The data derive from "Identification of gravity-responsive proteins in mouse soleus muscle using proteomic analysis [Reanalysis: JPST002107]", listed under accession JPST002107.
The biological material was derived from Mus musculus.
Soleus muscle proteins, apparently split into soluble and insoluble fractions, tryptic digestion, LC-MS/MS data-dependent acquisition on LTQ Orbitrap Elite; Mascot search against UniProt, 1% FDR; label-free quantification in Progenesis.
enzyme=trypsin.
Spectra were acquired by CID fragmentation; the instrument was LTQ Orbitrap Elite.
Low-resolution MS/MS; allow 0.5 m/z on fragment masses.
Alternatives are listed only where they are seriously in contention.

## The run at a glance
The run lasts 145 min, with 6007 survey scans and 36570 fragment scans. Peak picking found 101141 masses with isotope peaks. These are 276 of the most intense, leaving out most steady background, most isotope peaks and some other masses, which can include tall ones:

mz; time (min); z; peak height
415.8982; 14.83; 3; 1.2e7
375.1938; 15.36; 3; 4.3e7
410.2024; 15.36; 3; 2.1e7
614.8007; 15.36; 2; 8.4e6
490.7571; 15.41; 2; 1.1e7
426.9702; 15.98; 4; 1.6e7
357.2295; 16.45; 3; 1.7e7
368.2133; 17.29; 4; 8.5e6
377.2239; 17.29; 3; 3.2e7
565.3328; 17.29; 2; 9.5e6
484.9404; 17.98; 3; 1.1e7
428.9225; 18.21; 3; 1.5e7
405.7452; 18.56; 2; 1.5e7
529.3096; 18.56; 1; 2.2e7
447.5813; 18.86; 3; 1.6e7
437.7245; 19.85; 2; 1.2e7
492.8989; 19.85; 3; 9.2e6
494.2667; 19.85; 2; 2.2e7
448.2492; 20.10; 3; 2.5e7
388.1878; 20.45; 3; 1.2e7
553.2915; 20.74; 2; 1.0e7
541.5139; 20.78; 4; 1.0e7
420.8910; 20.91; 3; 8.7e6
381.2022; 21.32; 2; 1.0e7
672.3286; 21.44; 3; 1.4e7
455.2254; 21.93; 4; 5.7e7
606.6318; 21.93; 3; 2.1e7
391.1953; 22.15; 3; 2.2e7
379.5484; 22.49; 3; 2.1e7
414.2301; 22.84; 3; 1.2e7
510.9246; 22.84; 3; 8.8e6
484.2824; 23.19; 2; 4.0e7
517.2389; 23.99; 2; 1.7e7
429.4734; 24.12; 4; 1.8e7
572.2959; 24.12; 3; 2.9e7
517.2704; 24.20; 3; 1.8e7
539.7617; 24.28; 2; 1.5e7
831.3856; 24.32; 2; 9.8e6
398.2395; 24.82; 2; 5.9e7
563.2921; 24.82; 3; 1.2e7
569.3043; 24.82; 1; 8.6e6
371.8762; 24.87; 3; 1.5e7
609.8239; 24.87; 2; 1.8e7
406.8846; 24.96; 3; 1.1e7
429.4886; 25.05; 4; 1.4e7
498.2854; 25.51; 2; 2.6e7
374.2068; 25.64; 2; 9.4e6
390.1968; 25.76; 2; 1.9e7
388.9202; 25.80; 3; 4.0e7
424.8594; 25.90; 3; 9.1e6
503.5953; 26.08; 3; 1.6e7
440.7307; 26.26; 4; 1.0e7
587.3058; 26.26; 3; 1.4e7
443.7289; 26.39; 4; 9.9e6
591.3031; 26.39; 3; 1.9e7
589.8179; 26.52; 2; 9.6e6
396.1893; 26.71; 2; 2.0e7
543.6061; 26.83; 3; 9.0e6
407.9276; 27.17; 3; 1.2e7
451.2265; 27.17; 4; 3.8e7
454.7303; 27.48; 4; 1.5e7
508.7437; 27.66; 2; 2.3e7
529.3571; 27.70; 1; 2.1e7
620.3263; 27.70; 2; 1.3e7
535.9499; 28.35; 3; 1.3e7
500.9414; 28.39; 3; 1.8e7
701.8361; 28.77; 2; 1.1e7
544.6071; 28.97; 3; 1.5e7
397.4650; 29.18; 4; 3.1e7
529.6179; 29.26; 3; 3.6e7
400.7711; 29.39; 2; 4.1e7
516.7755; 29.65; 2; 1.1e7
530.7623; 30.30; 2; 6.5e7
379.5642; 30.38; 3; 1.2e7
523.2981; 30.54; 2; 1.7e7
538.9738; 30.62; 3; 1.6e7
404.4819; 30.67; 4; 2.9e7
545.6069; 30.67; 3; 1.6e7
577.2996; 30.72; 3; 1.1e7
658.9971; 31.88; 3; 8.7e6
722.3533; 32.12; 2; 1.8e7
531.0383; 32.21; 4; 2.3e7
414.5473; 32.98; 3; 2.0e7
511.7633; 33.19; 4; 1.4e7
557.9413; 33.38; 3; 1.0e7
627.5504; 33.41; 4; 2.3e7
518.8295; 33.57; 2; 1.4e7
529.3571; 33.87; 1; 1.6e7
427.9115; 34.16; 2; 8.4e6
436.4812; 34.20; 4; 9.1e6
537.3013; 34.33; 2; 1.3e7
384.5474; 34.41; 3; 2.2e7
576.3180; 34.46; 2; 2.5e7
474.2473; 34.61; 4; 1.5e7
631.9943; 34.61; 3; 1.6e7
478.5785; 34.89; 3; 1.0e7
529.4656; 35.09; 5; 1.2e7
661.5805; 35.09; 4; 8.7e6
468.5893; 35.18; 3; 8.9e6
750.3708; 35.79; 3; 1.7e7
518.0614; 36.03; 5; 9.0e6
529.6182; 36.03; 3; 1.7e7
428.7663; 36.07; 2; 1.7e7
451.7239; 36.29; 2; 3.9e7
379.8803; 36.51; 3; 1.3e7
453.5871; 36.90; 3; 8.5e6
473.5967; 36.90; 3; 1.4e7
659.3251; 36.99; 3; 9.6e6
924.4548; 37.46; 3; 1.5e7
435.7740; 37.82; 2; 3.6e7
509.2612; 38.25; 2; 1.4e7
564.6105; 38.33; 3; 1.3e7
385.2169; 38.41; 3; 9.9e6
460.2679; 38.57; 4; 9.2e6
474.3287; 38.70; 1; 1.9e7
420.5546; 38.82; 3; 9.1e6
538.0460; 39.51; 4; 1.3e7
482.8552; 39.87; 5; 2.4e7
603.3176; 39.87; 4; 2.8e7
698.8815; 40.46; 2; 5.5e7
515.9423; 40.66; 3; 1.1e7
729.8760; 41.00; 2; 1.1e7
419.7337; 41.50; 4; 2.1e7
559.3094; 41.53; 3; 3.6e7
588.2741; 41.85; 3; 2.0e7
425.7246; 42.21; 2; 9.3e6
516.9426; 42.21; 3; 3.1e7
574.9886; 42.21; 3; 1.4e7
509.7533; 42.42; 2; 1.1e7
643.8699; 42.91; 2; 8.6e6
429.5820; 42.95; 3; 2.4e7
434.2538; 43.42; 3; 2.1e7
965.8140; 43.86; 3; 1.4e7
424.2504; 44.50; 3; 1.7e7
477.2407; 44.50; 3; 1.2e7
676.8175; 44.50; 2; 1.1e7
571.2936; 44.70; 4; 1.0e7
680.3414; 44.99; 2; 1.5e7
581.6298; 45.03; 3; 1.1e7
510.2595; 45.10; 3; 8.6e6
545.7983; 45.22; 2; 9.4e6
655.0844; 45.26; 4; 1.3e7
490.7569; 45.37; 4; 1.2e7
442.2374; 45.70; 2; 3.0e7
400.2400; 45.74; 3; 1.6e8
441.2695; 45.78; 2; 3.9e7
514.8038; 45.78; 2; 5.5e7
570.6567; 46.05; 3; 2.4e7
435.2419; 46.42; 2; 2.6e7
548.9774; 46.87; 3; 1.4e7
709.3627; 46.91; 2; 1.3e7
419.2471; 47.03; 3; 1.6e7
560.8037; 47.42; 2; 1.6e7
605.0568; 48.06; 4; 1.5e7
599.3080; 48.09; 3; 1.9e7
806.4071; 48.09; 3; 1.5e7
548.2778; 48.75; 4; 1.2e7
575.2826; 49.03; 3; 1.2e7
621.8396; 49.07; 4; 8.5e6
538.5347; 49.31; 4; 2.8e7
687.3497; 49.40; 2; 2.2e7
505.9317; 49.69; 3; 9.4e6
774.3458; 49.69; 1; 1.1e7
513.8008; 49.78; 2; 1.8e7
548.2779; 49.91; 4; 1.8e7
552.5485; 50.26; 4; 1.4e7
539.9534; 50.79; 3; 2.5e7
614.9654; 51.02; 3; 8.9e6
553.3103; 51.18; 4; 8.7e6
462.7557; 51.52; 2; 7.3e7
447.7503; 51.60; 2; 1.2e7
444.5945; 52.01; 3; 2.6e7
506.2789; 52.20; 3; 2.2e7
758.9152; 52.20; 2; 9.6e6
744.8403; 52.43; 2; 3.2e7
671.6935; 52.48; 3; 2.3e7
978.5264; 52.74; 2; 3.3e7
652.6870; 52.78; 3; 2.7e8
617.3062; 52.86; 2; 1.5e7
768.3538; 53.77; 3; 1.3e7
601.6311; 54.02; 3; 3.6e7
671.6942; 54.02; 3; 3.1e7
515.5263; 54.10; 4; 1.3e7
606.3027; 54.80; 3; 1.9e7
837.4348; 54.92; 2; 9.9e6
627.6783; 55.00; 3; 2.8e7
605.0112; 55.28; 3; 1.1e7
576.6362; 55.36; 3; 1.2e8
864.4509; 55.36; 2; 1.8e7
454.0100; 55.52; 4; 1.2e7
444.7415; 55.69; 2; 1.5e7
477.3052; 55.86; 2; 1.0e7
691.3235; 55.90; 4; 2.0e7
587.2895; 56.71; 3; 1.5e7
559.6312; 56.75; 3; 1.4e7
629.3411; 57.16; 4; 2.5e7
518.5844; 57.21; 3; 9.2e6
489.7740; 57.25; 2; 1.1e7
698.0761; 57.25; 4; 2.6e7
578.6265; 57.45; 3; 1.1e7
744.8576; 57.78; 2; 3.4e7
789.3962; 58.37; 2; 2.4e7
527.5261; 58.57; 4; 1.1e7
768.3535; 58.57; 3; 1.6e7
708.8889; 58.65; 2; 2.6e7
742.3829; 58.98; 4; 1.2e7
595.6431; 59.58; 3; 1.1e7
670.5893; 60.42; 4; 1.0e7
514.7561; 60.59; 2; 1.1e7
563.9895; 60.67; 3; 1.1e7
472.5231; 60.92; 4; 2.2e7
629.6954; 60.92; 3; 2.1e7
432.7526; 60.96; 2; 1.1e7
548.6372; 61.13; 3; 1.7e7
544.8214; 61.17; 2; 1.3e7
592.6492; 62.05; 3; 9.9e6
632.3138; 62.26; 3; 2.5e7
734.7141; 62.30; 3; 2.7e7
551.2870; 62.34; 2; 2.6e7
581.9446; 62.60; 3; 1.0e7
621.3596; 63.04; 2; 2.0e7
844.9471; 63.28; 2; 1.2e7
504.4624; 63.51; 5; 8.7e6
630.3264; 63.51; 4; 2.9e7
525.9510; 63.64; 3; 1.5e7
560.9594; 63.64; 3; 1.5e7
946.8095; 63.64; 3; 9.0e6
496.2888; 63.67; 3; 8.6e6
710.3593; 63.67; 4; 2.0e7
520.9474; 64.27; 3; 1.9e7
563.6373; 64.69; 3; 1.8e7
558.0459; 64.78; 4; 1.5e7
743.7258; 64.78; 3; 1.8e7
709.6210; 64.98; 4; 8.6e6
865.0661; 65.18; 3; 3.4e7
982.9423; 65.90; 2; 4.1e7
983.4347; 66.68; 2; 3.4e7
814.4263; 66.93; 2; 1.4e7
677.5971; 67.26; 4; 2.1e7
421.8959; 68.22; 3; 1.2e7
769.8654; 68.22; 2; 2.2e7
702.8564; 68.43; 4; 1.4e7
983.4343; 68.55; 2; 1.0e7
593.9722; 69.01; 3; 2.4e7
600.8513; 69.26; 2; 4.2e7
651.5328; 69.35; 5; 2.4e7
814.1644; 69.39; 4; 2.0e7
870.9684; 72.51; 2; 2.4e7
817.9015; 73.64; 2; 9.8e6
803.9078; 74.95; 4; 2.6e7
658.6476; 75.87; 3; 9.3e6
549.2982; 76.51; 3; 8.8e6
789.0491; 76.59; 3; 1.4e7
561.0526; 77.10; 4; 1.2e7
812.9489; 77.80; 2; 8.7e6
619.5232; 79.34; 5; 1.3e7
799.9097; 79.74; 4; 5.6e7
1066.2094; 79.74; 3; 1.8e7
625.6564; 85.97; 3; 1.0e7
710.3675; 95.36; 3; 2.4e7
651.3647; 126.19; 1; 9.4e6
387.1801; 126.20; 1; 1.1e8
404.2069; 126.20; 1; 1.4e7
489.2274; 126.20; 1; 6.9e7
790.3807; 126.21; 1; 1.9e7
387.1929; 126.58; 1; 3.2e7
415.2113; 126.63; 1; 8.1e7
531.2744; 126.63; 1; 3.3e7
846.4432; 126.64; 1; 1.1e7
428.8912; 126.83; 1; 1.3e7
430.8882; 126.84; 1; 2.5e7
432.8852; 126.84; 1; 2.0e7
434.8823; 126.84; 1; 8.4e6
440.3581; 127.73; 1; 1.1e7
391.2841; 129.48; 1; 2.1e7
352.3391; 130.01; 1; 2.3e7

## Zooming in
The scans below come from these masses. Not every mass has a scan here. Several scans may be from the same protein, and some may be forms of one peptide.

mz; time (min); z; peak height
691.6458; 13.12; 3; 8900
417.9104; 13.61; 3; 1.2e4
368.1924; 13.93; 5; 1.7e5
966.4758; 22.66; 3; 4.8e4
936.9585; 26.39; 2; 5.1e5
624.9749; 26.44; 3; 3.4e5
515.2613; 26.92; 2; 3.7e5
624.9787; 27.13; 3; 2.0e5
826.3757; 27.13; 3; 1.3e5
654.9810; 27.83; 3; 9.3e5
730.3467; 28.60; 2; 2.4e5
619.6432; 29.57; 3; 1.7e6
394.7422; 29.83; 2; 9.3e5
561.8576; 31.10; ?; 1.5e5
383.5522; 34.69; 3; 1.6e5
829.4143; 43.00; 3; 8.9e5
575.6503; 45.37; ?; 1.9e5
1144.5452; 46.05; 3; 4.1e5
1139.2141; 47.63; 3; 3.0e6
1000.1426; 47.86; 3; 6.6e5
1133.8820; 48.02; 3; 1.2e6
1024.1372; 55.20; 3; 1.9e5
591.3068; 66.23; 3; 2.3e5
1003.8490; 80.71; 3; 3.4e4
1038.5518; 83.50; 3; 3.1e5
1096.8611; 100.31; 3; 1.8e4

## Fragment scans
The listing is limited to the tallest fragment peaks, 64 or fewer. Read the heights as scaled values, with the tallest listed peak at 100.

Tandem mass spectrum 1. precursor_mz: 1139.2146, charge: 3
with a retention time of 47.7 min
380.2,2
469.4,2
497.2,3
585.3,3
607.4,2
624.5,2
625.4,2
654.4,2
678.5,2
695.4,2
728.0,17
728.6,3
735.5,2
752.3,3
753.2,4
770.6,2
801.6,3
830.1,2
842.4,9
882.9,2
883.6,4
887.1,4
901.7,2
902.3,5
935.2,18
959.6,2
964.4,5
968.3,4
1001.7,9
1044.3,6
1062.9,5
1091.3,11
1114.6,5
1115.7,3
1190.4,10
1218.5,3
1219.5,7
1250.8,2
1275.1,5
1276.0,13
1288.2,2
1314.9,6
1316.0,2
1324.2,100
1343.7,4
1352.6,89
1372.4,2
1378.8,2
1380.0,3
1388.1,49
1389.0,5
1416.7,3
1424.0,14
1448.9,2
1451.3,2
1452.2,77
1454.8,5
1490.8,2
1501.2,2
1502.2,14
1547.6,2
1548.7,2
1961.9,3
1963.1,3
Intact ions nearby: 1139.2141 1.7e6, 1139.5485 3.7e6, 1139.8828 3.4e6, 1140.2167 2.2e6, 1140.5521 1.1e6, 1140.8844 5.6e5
Proposed peptide: none found

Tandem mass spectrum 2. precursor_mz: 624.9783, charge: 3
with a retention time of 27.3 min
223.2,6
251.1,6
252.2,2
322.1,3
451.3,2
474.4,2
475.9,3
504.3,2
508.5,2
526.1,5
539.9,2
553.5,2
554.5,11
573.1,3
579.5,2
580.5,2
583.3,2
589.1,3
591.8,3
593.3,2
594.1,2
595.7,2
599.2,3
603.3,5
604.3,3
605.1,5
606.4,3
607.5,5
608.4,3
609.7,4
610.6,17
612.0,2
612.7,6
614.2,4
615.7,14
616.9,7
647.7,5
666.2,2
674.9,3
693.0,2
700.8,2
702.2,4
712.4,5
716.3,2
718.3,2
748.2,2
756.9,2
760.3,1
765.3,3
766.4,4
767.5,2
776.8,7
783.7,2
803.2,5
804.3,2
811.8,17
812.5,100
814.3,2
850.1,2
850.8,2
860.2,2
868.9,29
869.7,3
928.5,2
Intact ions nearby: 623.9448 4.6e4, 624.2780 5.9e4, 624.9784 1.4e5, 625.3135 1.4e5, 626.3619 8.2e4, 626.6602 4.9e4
Proposed peptide: no reliable match

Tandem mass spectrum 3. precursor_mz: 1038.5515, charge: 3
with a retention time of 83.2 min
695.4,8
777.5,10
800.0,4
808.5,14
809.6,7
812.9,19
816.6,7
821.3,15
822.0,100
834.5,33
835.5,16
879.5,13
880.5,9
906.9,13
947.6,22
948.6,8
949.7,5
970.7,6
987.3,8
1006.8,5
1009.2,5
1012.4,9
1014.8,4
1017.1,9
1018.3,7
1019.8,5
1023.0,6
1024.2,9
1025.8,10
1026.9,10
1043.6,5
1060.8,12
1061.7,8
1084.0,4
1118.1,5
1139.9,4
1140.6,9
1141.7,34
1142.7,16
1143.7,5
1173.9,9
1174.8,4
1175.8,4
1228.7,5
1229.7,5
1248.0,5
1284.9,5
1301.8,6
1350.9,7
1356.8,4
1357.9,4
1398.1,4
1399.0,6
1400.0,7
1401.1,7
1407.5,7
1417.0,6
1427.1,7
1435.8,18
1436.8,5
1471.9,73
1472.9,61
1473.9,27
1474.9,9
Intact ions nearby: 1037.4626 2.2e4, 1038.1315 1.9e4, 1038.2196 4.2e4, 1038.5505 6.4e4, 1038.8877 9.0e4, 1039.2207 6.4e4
Proposed peptide: AYLRDFIYVSQDPKDQLLLGPTYATPK selected as M+1
Probability: 55%
Also possible: AYLRDFIYVSQ(+0.98)DPKDQLLLGPTYATPK (prob. 25%); AYLRDFIYVSQDPKDQ(+0.98)LLLGPTYATPK (prob. 5%)
Protein: Trifunctional enzyme subunit beta, mitochondrial (Hadhb, Q99JY0)
Interpreted peaks for the first candidate: 777.5 y7, 834.5 y8, 835.5 y8 M+1, 879.5 b7, 880.5 b7 M+1, 906.9 b15(2+), 947.6 y9, 948.6 y9 M+1, 970.7 b16(2+), 1043.6 y10-NH3, 1060.8 y10, 1061.7 y10 M+1, 1141.7 b9, 1142.7 b9 M+1, 1173.9 y11, 1174.8 y11 M+1, 1228.7 b10, 1229.7 b10 M+1, 1248.0 y22(2+), 1301.8 y12, 1356.8 b11, 1357.9 b11 M+1, 1417.0 y13, 1471.9 b12, 1472.9 b12 M+1

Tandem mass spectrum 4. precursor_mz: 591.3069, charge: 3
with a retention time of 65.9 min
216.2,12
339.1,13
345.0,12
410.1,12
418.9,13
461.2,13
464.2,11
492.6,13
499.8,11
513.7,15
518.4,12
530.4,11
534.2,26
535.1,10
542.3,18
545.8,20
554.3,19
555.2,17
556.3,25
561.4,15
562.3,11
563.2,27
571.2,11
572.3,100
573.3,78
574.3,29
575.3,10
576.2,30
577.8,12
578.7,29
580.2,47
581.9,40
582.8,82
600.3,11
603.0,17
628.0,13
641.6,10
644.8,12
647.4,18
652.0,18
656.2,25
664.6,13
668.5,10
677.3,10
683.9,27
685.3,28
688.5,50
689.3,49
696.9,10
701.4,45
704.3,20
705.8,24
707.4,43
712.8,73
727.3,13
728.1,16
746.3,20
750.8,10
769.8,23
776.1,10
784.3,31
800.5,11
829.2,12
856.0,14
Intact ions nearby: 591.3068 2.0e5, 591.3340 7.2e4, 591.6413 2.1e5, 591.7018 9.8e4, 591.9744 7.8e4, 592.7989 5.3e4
Proposed peptide: no reliable match

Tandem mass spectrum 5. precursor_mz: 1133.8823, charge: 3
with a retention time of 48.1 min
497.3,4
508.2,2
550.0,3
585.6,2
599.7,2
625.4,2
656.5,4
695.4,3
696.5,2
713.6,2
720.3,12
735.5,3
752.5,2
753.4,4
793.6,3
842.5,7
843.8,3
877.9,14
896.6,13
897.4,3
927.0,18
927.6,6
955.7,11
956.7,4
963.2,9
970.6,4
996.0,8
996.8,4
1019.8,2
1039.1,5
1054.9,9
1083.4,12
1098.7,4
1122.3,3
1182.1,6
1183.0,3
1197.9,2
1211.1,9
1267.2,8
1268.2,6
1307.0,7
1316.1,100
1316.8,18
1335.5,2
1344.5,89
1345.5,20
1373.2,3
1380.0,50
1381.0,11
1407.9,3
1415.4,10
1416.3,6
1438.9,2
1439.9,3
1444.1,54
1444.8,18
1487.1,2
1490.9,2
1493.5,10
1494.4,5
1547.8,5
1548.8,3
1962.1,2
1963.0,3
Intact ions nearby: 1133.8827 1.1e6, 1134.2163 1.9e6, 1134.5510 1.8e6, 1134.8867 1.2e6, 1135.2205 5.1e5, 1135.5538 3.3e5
Proposed peptide: GNDGAVGAAGPP(+15.99)GPTGPTGPP(+15.99)GFP(+15.99)GAVGAKGEAGPQGAR
Probability: 65%
Protein: Collagen alpha-1(I) chain (Col1a1, P11087), if the peptide is right
Interpreted peaks: 497.3 b6-NH3, 550.0 y12(2+), 625.4 b8-NH3, 656.5 y7, 720.3 y16(2+), 752.5 b10-H2O, 753.4 b10-NH3, 793.6 y17(2+), 842.5 y9, 896.6 y30(3+), 927.0 y20(2+), 955.7 y21(2+), 963.2 y33(3+), 970.6 y10, 996.0 y34(3+), 1054.9 y23(2+), 1083.4 y24(2+), 1098.7 y12, 1182.1 y26(2+), 1267.2 y28(2+), 1316.1 y29(2+), 1344.5 y30(2+), 1380.0 y31(2+), 1415.4 y32(2+), 1438.9 y16, 1439.9 y16 M+1, 1444.1 y33(2+), 1493.5 y34(2+), 1547.8 b19, 1548.8 b19 M+1, 1962.1 b23, 1963.0 b23 M+1

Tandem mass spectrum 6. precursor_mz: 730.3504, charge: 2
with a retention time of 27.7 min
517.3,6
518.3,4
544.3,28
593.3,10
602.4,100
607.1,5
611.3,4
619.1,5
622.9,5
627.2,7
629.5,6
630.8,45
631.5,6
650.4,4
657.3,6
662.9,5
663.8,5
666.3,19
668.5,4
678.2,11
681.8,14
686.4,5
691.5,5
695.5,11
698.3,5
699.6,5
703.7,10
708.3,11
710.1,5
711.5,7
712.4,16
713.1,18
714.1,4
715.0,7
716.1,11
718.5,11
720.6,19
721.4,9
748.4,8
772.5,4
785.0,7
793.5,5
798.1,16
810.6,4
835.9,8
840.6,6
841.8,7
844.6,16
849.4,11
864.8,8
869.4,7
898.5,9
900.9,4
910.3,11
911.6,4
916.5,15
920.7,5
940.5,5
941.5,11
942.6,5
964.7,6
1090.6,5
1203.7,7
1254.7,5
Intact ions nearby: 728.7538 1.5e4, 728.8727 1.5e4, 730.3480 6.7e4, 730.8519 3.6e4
Proposed peptide: GAAGP(+15.99)P(+15.99)GATGFP(+15.99)GAAGR
Probability: 75%
Protein: Collagen alpha-1(I) chain (Col1a1, P11087), if the peptide is right
Interpreted peaks: 544.3 y6, 593.3 b8-H2O or y13-H2O(2+), 602.4 y13(2+), 611.3 b8, 630.8 y14(2+), 666.3 y15(2+), 691.5 y7, 712.4 b9, 748.4 y8, 849.4 y9, 898.5 b11-H2O, 916.5 b11, 1090.6 y12, 1203.7 y13

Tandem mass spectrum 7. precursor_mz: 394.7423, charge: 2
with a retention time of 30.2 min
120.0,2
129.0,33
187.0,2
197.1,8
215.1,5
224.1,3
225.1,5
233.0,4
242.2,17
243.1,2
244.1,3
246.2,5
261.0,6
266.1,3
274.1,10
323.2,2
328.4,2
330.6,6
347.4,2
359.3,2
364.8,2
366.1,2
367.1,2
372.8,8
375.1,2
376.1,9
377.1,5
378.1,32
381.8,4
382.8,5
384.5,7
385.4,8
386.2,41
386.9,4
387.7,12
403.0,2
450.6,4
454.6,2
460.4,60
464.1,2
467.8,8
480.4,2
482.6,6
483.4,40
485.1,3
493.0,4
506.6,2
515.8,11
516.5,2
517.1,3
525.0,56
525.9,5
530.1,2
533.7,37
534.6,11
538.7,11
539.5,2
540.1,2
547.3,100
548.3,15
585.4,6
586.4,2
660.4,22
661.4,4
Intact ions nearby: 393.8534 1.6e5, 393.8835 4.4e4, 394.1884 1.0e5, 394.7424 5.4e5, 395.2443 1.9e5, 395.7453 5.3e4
Proposed peptide: no confident match

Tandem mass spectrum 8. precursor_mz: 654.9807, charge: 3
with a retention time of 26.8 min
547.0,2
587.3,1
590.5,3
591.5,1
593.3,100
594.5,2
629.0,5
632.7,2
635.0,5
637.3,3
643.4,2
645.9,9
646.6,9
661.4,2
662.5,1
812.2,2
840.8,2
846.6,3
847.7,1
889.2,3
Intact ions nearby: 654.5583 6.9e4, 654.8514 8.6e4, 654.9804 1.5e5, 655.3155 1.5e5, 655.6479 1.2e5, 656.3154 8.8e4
Proposed peptide: none found

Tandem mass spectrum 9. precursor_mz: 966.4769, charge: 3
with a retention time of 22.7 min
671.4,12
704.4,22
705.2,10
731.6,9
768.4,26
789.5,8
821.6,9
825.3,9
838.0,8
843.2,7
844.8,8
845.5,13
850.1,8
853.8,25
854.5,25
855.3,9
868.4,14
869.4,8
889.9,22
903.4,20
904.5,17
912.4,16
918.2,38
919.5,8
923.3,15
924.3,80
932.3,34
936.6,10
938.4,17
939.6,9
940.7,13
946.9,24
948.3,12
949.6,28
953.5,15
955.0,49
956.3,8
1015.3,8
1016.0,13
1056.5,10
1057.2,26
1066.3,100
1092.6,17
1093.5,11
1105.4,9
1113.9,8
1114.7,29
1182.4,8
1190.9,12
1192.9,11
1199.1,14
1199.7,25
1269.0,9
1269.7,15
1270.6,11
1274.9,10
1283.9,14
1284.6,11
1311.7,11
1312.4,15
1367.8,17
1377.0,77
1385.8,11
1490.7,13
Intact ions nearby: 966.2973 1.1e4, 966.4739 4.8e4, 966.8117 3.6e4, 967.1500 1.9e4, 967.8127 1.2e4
Proposed peptide: EGGKGPRGETGPAGRP(+15.99)GEVGPP(+15.99)GPP(+15.99)GPAGEK
Probability: 35%
Protein: Collagen alpha-1(I) chain (Col1a1, P11087), if the peptide is right
Interpreted peaks: 671.4 y7, 704.4 b15(2+), 768.4 y8, 789.5 b17(2+), 825.3 y9, 844.8 b18-H2O(2+), 853.8 b18(2+), 868.4 b9, 869.4 b9 M+1, 903.4 b19(2+), 918.2 b30(3+), 932.3 b20(2+), 936.6 y20(2+), 938.4 y10, 939.6 y10 M+1, 1015.3 y22(2+), 1092.6 y12, 1093.5 y12 M+1, 1113.9 b24(2+), 1199.1 b26(2+), 1311.7 b29(2+), 1490.7 y16

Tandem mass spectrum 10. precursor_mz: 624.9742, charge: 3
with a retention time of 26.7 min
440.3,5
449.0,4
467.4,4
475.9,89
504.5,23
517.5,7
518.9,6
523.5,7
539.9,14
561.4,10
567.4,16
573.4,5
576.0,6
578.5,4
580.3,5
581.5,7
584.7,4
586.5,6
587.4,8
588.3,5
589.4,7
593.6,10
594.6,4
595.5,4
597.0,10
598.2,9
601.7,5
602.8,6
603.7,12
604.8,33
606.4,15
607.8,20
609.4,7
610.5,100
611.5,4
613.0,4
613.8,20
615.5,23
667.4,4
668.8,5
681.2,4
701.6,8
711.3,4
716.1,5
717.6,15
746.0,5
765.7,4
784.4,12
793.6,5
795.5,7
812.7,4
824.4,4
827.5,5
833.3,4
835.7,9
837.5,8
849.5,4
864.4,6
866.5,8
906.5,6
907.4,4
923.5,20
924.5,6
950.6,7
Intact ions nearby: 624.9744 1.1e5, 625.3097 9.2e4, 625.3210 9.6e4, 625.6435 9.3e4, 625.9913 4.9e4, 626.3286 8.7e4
Proposed peptide: VGP(+15.99)P(+15.99)GPSGNAGP(+15.99)P(+15.99)GPP(+15.99)GPVGK
Probability: 30%
Protein: Collagen alpha-1(I) chain (Col1a1, P11087), if the peptide is right
Interpreted peaks: 475.9 y10(2+), 504.5 y11(2+), 539.9 y12(2+), 597.0 y13(2+), 606.4 b7-H2O, 667.4 y7, 717.6 y16(2+), 795.5 b9, 835.7 b19(2+), 837.5 y9, 866.5 b10, 923.5 b11, 924.5 b11 M+1, 950.6 y10

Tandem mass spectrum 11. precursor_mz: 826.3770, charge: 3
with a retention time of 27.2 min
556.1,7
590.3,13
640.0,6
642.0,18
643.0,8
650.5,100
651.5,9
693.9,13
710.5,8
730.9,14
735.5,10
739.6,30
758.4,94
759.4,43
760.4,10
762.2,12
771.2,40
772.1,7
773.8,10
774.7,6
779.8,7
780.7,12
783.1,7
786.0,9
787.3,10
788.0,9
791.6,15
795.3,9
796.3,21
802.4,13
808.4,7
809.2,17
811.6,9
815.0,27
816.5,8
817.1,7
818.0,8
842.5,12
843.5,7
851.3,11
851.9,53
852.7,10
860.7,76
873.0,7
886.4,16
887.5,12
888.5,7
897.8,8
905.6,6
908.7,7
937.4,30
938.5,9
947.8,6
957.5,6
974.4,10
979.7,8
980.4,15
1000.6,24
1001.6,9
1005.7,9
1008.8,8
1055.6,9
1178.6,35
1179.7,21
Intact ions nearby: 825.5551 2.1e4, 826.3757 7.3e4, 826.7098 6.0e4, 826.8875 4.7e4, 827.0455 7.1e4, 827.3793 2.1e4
Proposed peptide: GDAGPAGPKGEPGSP(+15.99)GENGAP(+15.99)GQMGPR
Probability: 25%
Also possible: GDAGPAGPKGEPGSP(+15.99)GENGAPGQM(+15.99)GPR (prob. 5%)
Protein: Collagen alpha-1(I) chain (Col1a1, P11087), if the peptide is right
Interpreted peaks for the first candidate: 650.5 y13(2+), 693.9 y14(2+), 739.6 b17(2+), 758.4 y7, 759.4 y7 M+1, 771.2 y16(2+), 796.3 b18(2+), 808.4 b10, 860.7 b20(2+), 886.4 y9, 937.4 b11, 938.5 b11 M+1, 1000.6 y10, 1001.6 y10 M+1, 1178.6 b14, 1179.7 b14 M+1

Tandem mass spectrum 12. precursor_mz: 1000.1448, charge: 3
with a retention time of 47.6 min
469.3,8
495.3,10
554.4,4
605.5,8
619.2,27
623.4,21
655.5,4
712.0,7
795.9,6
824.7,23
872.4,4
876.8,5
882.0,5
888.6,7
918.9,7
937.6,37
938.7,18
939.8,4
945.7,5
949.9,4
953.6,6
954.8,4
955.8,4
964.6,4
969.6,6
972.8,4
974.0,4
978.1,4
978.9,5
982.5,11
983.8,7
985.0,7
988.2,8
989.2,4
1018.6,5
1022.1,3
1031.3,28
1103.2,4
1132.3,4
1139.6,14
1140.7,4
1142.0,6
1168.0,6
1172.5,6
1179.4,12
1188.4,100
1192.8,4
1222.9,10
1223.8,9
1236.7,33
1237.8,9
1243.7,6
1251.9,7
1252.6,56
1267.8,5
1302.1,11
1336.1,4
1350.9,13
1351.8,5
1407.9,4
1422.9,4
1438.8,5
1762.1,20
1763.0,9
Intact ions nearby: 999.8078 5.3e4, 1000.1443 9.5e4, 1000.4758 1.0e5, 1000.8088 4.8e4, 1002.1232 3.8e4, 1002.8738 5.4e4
Proposed peptide: GHRGFSGLQGPPGSPGSPGEQ(+0.98)GPSGASGPAGPR
Probability: 35%
Protein: Collagen alpha-1(I) chain (Col1a1, P11087), if the peptide is right
Interpreted peaks: 554.4 y6, 623.4 y7-H2O, 712.0 y16(2+), 953.6 y11, 954.8 y11 M+1, 1139.6 y13, 1140.7 y13 M+1, 1179.4 y27(2+) or b26(2+), 1222.9 y28(2+) or b27(2+)

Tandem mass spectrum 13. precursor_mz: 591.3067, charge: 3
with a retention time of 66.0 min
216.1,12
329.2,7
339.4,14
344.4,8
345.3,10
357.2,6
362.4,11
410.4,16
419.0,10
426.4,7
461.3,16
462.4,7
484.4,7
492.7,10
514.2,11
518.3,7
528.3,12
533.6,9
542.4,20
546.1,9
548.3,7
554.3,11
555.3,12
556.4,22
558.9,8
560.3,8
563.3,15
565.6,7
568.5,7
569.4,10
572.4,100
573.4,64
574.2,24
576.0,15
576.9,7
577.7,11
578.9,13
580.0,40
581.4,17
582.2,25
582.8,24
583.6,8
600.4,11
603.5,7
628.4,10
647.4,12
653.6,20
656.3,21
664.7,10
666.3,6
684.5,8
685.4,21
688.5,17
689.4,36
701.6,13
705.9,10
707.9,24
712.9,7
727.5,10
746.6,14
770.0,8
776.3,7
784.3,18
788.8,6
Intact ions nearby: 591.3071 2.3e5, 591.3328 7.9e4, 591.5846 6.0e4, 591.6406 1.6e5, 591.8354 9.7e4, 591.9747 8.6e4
Proposed peptide: (+57.02)-NKTFLC(+57.02)YVVEVQSK
Probability: 45%
Also possible: NK(+57.02)TFLC(+57.02)YVVEVQSK (prob. 25%)
Protein: C->U-editing enzyme APOBEC-2 (Apobec2, Q9WV35), if the peptide is right
Interpreted peaks for the first candidate: 216.1 y2-H2O, 345.3 y6(2+) or y3-NH3, 362.4 y3, 461.3 y4, 492.7 b7(2+), 542.4 b8(2+), 548.3 b4, 556.4 y9(2+), 572.4 y5-H2O, 656.3 b10(2+), 689.4 y6, 705.9 b11(2+), 770.0 b12(2+)

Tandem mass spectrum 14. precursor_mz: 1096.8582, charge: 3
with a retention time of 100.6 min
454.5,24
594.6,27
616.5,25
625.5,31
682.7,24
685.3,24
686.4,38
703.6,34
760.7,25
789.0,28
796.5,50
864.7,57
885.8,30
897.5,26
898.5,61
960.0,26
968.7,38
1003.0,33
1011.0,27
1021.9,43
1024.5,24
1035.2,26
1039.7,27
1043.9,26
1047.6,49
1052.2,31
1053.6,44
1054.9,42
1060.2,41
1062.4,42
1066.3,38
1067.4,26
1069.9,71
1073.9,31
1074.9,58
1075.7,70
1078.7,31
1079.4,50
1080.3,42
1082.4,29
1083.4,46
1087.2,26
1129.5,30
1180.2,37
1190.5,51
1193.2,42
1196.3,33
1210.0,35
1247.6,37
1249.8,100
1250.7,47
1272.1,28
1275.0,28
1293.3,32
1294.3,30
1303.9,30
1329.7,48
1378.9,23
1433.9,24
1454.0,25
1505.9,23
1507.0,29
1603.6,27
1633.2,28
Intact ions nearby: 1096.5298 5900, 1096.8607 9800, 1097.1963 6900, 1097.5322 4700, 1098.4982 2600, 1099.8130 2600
Proposed peptide: GSLFQVASLQDC(+57.02)FLQQSEPLAATSTGDFNR selected as M+1
Probability: 40%
Also possible: GSLFQVASLQDC(+57.02)FLQ(+0.98)QSEPLAATSTGDFNR (prob. 25%); GSLFQVASLQDC(+57.02)FLQQ(+0.98)SEPLAATSTGDFNR (prob. 20%)
Protein: Thrombospondin-4 (Thbs4, Q9Z1T2)
Interpreted peaks for the first candidate: 625.5 y12(2+), 703.6 b7, 796.5 y7, 885.8 b9-H2O, 897.5 y8, 968.7 y9, 1011.0 b18-H2O(2+), 1039.7 y10, 1129.5 y20(2+), 1193.2 y21(2+), 1196.3 b22(2+), 1249.8 y12, 1250.7 y12 M+1, 1293.3 y23(2+), 1378.9 y13, 1454.0 b13, 1507.0 y27-H2O(2+)

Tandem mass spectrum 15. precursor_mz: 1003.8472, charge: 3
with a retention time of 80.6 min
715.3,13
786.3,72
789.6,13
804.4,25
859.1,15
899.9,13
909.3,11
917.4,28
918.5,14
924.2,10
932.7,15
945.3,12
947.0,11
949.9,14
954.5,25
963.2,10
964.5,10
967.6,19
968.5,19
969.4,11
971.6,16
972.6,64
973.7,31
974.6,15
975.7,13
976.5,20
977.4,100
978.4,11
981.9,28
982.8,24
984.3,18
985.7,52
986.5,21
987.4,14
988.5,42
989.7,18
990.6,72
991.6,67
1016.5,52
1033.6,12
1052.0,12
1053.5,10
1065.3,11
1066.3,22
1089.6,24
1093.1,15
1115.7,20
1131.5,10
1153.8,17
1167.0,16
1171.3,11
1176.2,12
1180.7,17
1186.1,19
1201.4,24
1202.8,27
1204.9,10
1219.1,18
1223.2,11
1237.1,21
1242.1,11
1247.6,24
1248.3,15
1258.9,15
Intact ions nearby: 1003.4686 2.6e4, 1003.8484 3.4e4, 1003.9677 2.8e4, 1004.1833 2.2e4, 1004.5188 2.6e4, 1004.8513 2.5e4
Proposed peptide: unassigned

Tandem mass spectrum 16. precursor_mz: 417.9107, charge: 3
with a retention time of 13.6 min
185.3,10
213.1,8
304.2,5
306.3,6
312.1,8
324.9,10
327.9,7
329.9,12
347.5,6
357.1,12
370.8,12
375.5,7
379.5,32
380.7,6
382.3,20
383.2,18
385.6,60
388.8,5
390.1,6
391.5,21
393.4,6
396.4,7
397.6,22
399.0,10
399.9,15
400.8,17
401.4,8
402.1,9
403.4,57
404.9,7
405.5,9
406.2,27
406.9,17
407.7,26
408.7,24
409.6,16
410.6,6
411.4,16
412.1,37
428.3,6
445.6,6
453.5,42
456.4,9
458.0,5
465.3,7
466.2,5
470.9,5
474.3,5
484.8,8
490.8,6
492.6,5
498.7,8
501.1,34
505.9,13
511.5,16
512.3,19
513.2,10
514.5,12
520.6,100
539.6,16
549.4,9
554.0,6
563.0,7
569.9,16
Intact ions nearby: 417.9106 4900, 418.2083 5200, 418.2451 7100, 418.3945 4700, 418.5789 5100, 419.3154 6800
Proposed peptide: LVKDK(+57.02)VAEHR
Probability: 30%
Also possible: LVKD(+57.02)KVAEHR (prob. 25%); LVK(+57.02)DKVAEHR (prob. 15%)
Protein: a variant or close relative of Laminin subunit gamma-1 (Lamc1, P02468), if the peptide is right
Interpreted peaks for the first candidate: 213.1 b2, 306.3 y5(2+), 370.8 b6(2+), 399.0 y6(2+), 412.1 precursor-H2O(3+), 456.4 y7(2+) or b4, 470.9 b8(2+), 512.3 y4, 520.6 y8(2+), 539.6 b9(2+), 569.9 y9(2+)

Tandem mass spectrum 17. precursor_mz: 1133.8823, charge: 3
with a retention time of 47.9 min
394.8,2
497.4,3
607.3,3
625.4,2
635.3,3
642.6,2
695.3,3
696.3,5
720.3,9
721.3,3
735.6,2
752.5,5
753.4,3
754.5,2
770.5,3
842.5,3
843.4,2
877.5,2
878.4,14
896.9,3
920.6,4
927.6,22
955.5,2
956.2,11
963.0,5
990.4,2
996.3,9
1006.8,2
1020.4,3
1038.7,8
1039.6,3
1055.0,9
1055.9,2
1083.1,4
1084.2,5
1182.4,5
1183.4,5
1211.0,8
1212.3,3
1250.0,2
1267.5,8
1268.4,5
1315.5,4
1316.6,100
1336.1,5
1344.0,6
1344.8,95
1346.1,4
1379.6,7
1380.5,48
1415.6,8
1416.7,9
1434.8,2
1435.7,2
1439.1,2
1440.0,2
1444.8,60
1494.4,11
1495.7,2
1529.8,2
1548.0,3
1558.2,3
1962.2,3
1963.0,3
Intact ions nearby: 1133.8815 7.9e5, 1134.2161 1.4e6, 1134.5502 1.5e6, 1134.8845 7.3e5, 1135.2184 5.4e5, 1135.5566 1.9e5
Proposed peptide: GNDGAVGAAGPP(+15.99)GPTGPTGPP(+15.99)GFP(+15.99)GAVGAKGEAGPQGAR
Probability: 35%
Protein: Collagen alpha-1(I) chain (Col1a1, P11087), if the peptide is right
Interpreted peaks: 696.3 b9-NH3, 720.3 y16(2+), 752.5 b10-H2O, 753.4 b10-H2O M+1, 770.5 b10, 842.5 y9, 843.4 y9 M+1, 877.5 y29(3+), 878.4 y19(2+), 963.0 y33(3+), 996.3 y34(3+), 1020.4 b13-NH3, 1055.0 y23(2+), 1083.1 y24(2+), 1182.4 y26(2+), 1267.5 y28(2+), 1379.6 y31(2+), 1415.6 y32(2+)

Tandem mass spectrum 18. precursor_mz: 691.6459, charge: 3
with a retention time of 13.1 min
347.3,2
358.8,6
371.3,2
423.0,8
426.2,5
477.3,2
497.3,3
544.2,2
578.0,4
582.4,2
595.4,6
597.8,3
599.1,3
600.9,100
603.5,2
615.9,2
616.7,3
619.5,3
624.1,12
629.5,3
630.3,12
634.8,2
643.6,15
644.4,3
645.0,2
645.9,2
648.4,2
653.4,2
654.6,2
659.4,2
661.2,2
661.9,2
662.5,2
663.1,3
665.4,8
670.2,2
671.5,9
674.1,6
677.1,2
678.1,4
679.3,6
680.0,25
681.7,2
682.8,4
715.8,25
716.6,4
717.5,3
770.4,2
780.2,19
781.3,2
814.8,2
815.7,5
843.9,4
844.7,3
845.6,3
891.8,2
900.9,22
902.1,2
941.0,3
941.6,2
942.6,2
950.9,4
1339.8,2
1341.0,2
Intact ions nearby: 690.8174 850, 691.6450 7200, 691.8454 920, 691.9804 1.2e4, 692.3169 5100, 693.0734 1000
Proposed peptide: EGSP(+15.99)GAEGSP(+15.99)GRDGAP(+15.99)GAKGDR
Probability: 35%
Protein: Collagen alpha-1(I) chain (Col1a1, P11087), if the peptide is right
Interpreted peaks: 347.3 y3, 358.8 y7(2+), 423.0 y9(2+), 426.2 b5-H2O, 497.3 b6-H2O, 600.9 y19(3+), 643.6 y13(2+), 679.3 b15(2+), 715.8 y15(2+), 780.2 y16(2+), 815.7 y17(2+), 900.9 y19(2+)

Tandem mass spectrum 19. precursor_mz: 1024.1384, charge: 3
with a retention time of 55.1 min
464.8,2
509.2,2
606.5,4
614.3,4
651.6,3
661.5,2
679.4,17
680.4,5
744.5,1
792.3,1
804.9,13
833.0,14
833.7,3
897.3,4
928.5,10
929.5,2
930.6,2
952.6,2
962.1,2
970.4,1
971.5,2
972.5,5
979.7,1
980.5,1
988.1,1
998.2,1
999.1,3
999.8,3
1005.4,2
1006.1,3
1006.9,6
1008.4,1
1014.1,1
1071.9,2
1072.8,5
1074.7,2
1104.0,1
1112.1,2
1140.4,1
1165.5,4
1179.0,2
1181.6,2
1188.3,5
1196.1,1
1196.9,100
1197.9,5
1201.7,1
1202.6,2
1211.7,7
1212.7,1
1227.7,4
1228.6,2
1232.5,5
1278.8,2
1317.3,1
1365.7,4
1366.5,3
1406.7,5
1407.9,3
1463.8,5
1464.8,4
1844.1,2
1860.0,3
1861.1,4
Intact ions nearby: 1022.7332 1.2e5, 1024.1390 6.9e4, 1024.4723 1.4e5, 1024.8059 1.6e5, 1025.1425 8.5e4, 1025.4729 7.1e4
Proposed peptide: GLP(+15.99)GPP(+15.99)GAP(+15.99)GPQGFQGPP(+15.99)GEPGEP(+15.99)GGSGPMGPR
Probability: 35%
Protein: Collagen alpha-1(I) chain (Col1a1, P11087), if the peptide is right
Interpreted peaks: 606.5 y13(2+), 614.3 y6, 679.4 b8, 680.4 b8 M+1, 833.0 y18(2+), 897.3 y19(2+), 928.5 y10, 929.5 y10 M+1, 1074.7 b12, 1196.9 y25(2+), 1211.7 y13, 1212.7 y13 M+1, 1278.8 b14, 1365.7 y29(2+), 1406.7 b15, 1407.9 b15 M+1, 1463.8 b16, 1464.8 b16 M+1, 1860.0 b20, 1861.1 b20 M+1

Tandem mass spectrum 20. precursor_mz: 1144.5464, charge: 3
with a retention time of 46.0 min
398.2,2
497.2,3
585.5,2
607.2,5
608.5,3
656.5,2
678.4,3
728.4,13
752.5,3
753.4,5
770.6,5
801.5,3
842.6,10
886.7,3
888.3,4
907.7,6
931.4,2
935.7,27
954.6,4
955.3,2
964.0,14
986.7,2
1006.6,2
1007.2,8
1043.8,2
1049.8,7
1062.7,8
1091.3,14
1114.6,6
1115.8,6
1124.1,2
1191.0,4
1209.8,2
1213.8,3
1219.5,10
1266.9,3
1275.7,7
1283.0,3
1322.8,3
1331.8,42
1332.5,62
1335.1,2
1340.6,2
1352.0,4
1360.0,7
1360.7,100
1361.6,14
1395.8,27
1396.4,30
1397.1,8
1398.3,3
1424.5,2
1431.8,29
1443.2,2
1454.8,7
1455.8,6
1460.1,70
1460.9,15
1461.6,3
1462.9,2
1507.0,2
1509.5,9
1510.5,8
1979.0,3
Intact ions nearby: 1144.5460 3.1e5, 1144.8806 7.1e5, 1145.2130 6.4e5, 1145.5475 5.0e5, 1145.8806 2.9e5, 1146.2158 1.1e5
Proposed peptide: no peptide assigned

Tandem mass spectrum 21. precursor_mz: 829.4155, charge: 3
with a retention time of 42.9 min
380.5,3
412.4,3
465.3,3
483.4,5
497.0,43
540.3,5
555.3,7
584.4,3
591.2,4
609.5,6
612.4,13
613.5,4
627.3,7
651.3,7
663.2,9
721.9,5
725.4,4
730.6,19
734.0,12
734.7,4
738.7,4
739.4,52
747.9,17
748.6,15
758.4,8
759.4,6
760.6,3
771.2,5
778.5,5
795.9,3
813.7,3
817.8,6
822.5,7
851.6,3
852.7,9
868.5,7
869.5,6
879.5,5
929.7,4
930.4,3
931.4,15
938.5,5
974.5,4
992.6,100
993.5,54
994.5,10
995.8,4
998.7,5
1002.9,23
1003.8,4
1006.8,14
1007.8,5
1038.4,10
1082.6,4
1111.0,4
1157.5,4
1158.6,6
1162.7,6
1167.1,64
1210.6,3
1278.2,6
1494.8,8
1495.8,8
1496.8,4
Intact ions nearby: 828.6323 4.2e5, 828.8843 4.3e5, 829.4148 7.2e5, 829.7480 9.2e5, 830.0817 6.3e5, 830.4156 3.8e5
Proposed peptide: GPP(+15.99)GSAGSP(+15.99)GKDGLNGLP(+15.99)GPIGPP(+15.99)GP(+15.99)R
Probability: 30%
Also possible: GPP(+15.99)GSAGSP(+15.99)GKDGLNGLP(+15.99)GPIGP(+15.99)P(+15.99)GPR (prob. 30%); GP(+15.99)PGSAGSP(+15.99)GKDGLNGLP(+15.99)GPIGPP(+15.99)GP(+15.99)R (prob. 5%); GP(+15.99)PGSAGSP(+15.99)GKDGLNGLP(+15.99)GPIGP(+15.99)P(+15.99)GPR (prob. 5%)
Protein: Collagen alpha-1(I) chain (Col1a1, P11087), if the peptide is right
Interpreted peaks for the first candidate: 465.3 b6-H2O, 483.4 b6, 497.0 y10(2+), 540.3 b7, 555.3 y5, 612.4 y6, 613.5 y6 M+1, 627.3 b8, 663.2 b15(2+), 725.4 y7, 747.9 b17(2+), 822.5 y8, 879.5 y9, 992.6 y10, 993.5 y10 M+1, 1002.9 y21(2+), 1006.8 b23-NH3(2+), 1038.4 y22(2+), 1162.7 y12, 1210.6 b14, 1494.8 b17, 1495.8 b17 M+1

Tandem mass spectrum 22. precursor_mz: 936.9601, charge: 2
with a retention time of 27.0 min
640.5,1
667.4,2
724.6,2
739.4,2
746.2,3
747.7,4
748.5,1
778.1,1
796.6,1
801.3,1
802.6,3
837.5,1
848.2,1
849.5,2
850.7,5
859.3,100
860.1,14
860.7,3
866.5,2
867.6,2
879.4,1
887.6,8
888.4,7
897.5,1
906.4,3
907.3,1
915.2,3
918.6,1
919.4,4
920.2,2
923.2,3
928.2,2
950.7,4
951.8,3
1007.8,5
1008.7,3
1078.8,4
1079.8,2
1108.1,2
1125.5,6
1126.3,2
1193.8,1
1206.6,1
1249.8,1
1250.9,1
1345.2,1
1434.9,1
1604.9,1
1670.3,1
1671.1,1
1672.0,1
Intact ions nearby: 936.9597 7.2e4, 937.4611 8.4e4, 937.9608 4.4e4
Proposed peptide: VGP(+15.99)P(+15.99)GPSGNAGP(+15.99)P(+15.99)GPP(+15.99)GPVGK
Probability: 55%
Also possible: VGPP(+15.99)GP(+15.99)SGNAGP(+15.99)P(+15.99)GPP(+15.99)GPVGK (prob. 10%)
Protein: Collagen alpha-1(I) chain (Col1a1, P11087), if the peptide is right
Interpreted peaks for the first candidate: 746.2 y17(2+), 802.6 y18(2+), 859.3 y19(2+), 887.6 y20(2+), 906.4 b11-NH3, 907.3 b11-NH3 M+1, 928.2 precursor-H2O(2+), 950.7 y10, 1007.8 y11, 1078.8 y12, 1079.8 y12 M+1

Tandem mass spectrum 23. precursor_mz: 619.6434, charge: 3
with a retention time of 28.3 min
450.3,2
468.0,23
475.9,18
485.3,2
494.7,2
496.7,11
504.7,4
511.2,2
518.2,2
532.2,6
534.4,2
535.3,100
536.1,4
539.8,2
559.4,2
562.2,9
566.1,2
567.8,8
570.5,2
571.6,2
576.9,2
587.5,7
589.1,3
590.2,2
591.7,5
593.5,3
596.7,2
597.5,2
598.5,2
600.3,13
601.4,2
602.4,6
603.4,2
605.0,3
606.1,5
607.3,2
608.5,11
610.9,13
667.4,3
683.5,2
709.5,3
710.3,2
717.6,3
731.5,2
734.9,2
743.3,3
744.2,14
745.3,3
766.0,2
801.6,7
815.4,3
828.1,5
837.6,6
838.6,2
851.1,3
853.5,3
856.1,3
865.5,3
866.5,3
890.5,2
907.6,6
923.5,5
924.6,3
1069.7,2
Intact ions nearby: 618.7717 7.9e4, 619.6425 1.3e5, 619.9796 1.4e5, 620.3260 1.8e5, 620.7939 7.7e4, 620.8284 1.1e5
Proposed peptide: no reliable match

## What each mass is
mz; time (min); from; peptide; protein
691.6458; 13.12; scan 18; EGSP(+15.99)GAEGSP(+15.99)GRDGAP(+15.99)GAKGDR (only a guess); Col1a1, if the peptide is right
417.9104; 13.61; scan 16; LVKDK(+57.02)VAEHR (only a guess); a variant or close relative of Lamc1, if the peptide is right
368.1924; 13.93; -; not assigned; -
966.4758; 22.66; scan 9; EGGKGPRGETGPAGRP(+15.99)GEVGPP(+15.99)GPP(+15.99)GPAGEK (only a guess); Col1a1, if the peptide is right
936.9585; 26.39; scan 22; VGP(+15.99)P(+15.99)GPSGNAGP(+15.99)P(+15.99)GPP(+15.99)GPVGK (uncertain); Col1a1, if the peptide is right
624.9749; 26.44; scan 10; VGP(+15.99)P(+15.99)GPSGNAGP(+15.99)P(+15.99)GPP(+15.99)GPVGK (only a guess); Col1a1, if the peptide is right
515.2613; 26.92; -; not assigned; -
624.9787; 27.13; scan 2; not assigned; -
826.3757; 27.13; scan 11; GDAGPAGPKGEPGSP(+15.99)GENGAP(+15.99)GQMGPR (only a guess); Col1a1, if the peptide is right
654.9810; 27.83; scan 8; not assigned; -
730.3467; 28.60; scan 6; GAAGP(+15.99)P(+15.99)GATGFP(+15.99)GAAGR (uncertain); Col1a1, if the peptide is right
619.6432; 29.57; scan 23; not assigned; -
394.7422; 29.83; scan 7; not assigned; -
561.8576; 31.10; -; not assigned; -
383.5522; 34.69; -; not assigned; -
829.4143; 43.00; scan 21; GPP(+15.99)GSAGSP(+15.99)GKDGLNGLP(+15.99)GPIGPP(+15.99)GP(+15.99)R (only a guess); Col1a1, if the peptide is right
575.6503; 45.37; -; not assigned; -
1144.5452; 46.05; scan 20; not assigned; -
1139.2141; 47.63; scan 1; not assigned; -
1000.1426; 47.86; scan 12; GHRGFSGLQGPPGSPGSPGEQ(+0.98)GPSGASGPAGPR (only a guess); Col1a1, if the peptide is right
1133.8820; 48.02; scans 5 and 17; GNDGAVGAAGPP(+15.99)GPTGPTGPP(+15.99)GFP(+15.99)GAVGAKGEAGPQGAR (uncertain); Col1a1, if the peptide is right
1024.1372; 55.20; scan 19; GLP(+15.99)GPP(+15.99)GAP(+15.99)GPQGFQGPP(+15.99)GEPGEP(+15.99)GGSGPMGPR (only a guess); Col1a1, if the peptide is right
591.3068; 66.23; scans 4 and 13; (+57.02)-NKTFLC(+57.02)YVVEVQSK (only a guess); Apobec2, if the peptide is right
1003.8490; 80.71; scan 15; not assigned; -
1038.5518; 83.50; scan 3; AYLRDFIYVSQDPKDQLLLGPTYATPK selected as M+1 (modification uncertain); Hadhb
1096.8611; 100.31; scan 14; GSLFQVASLQDC(+57.02)FLQQSEPLAATSTGDFNR selected as M+1 (modification uncertain); Thbs4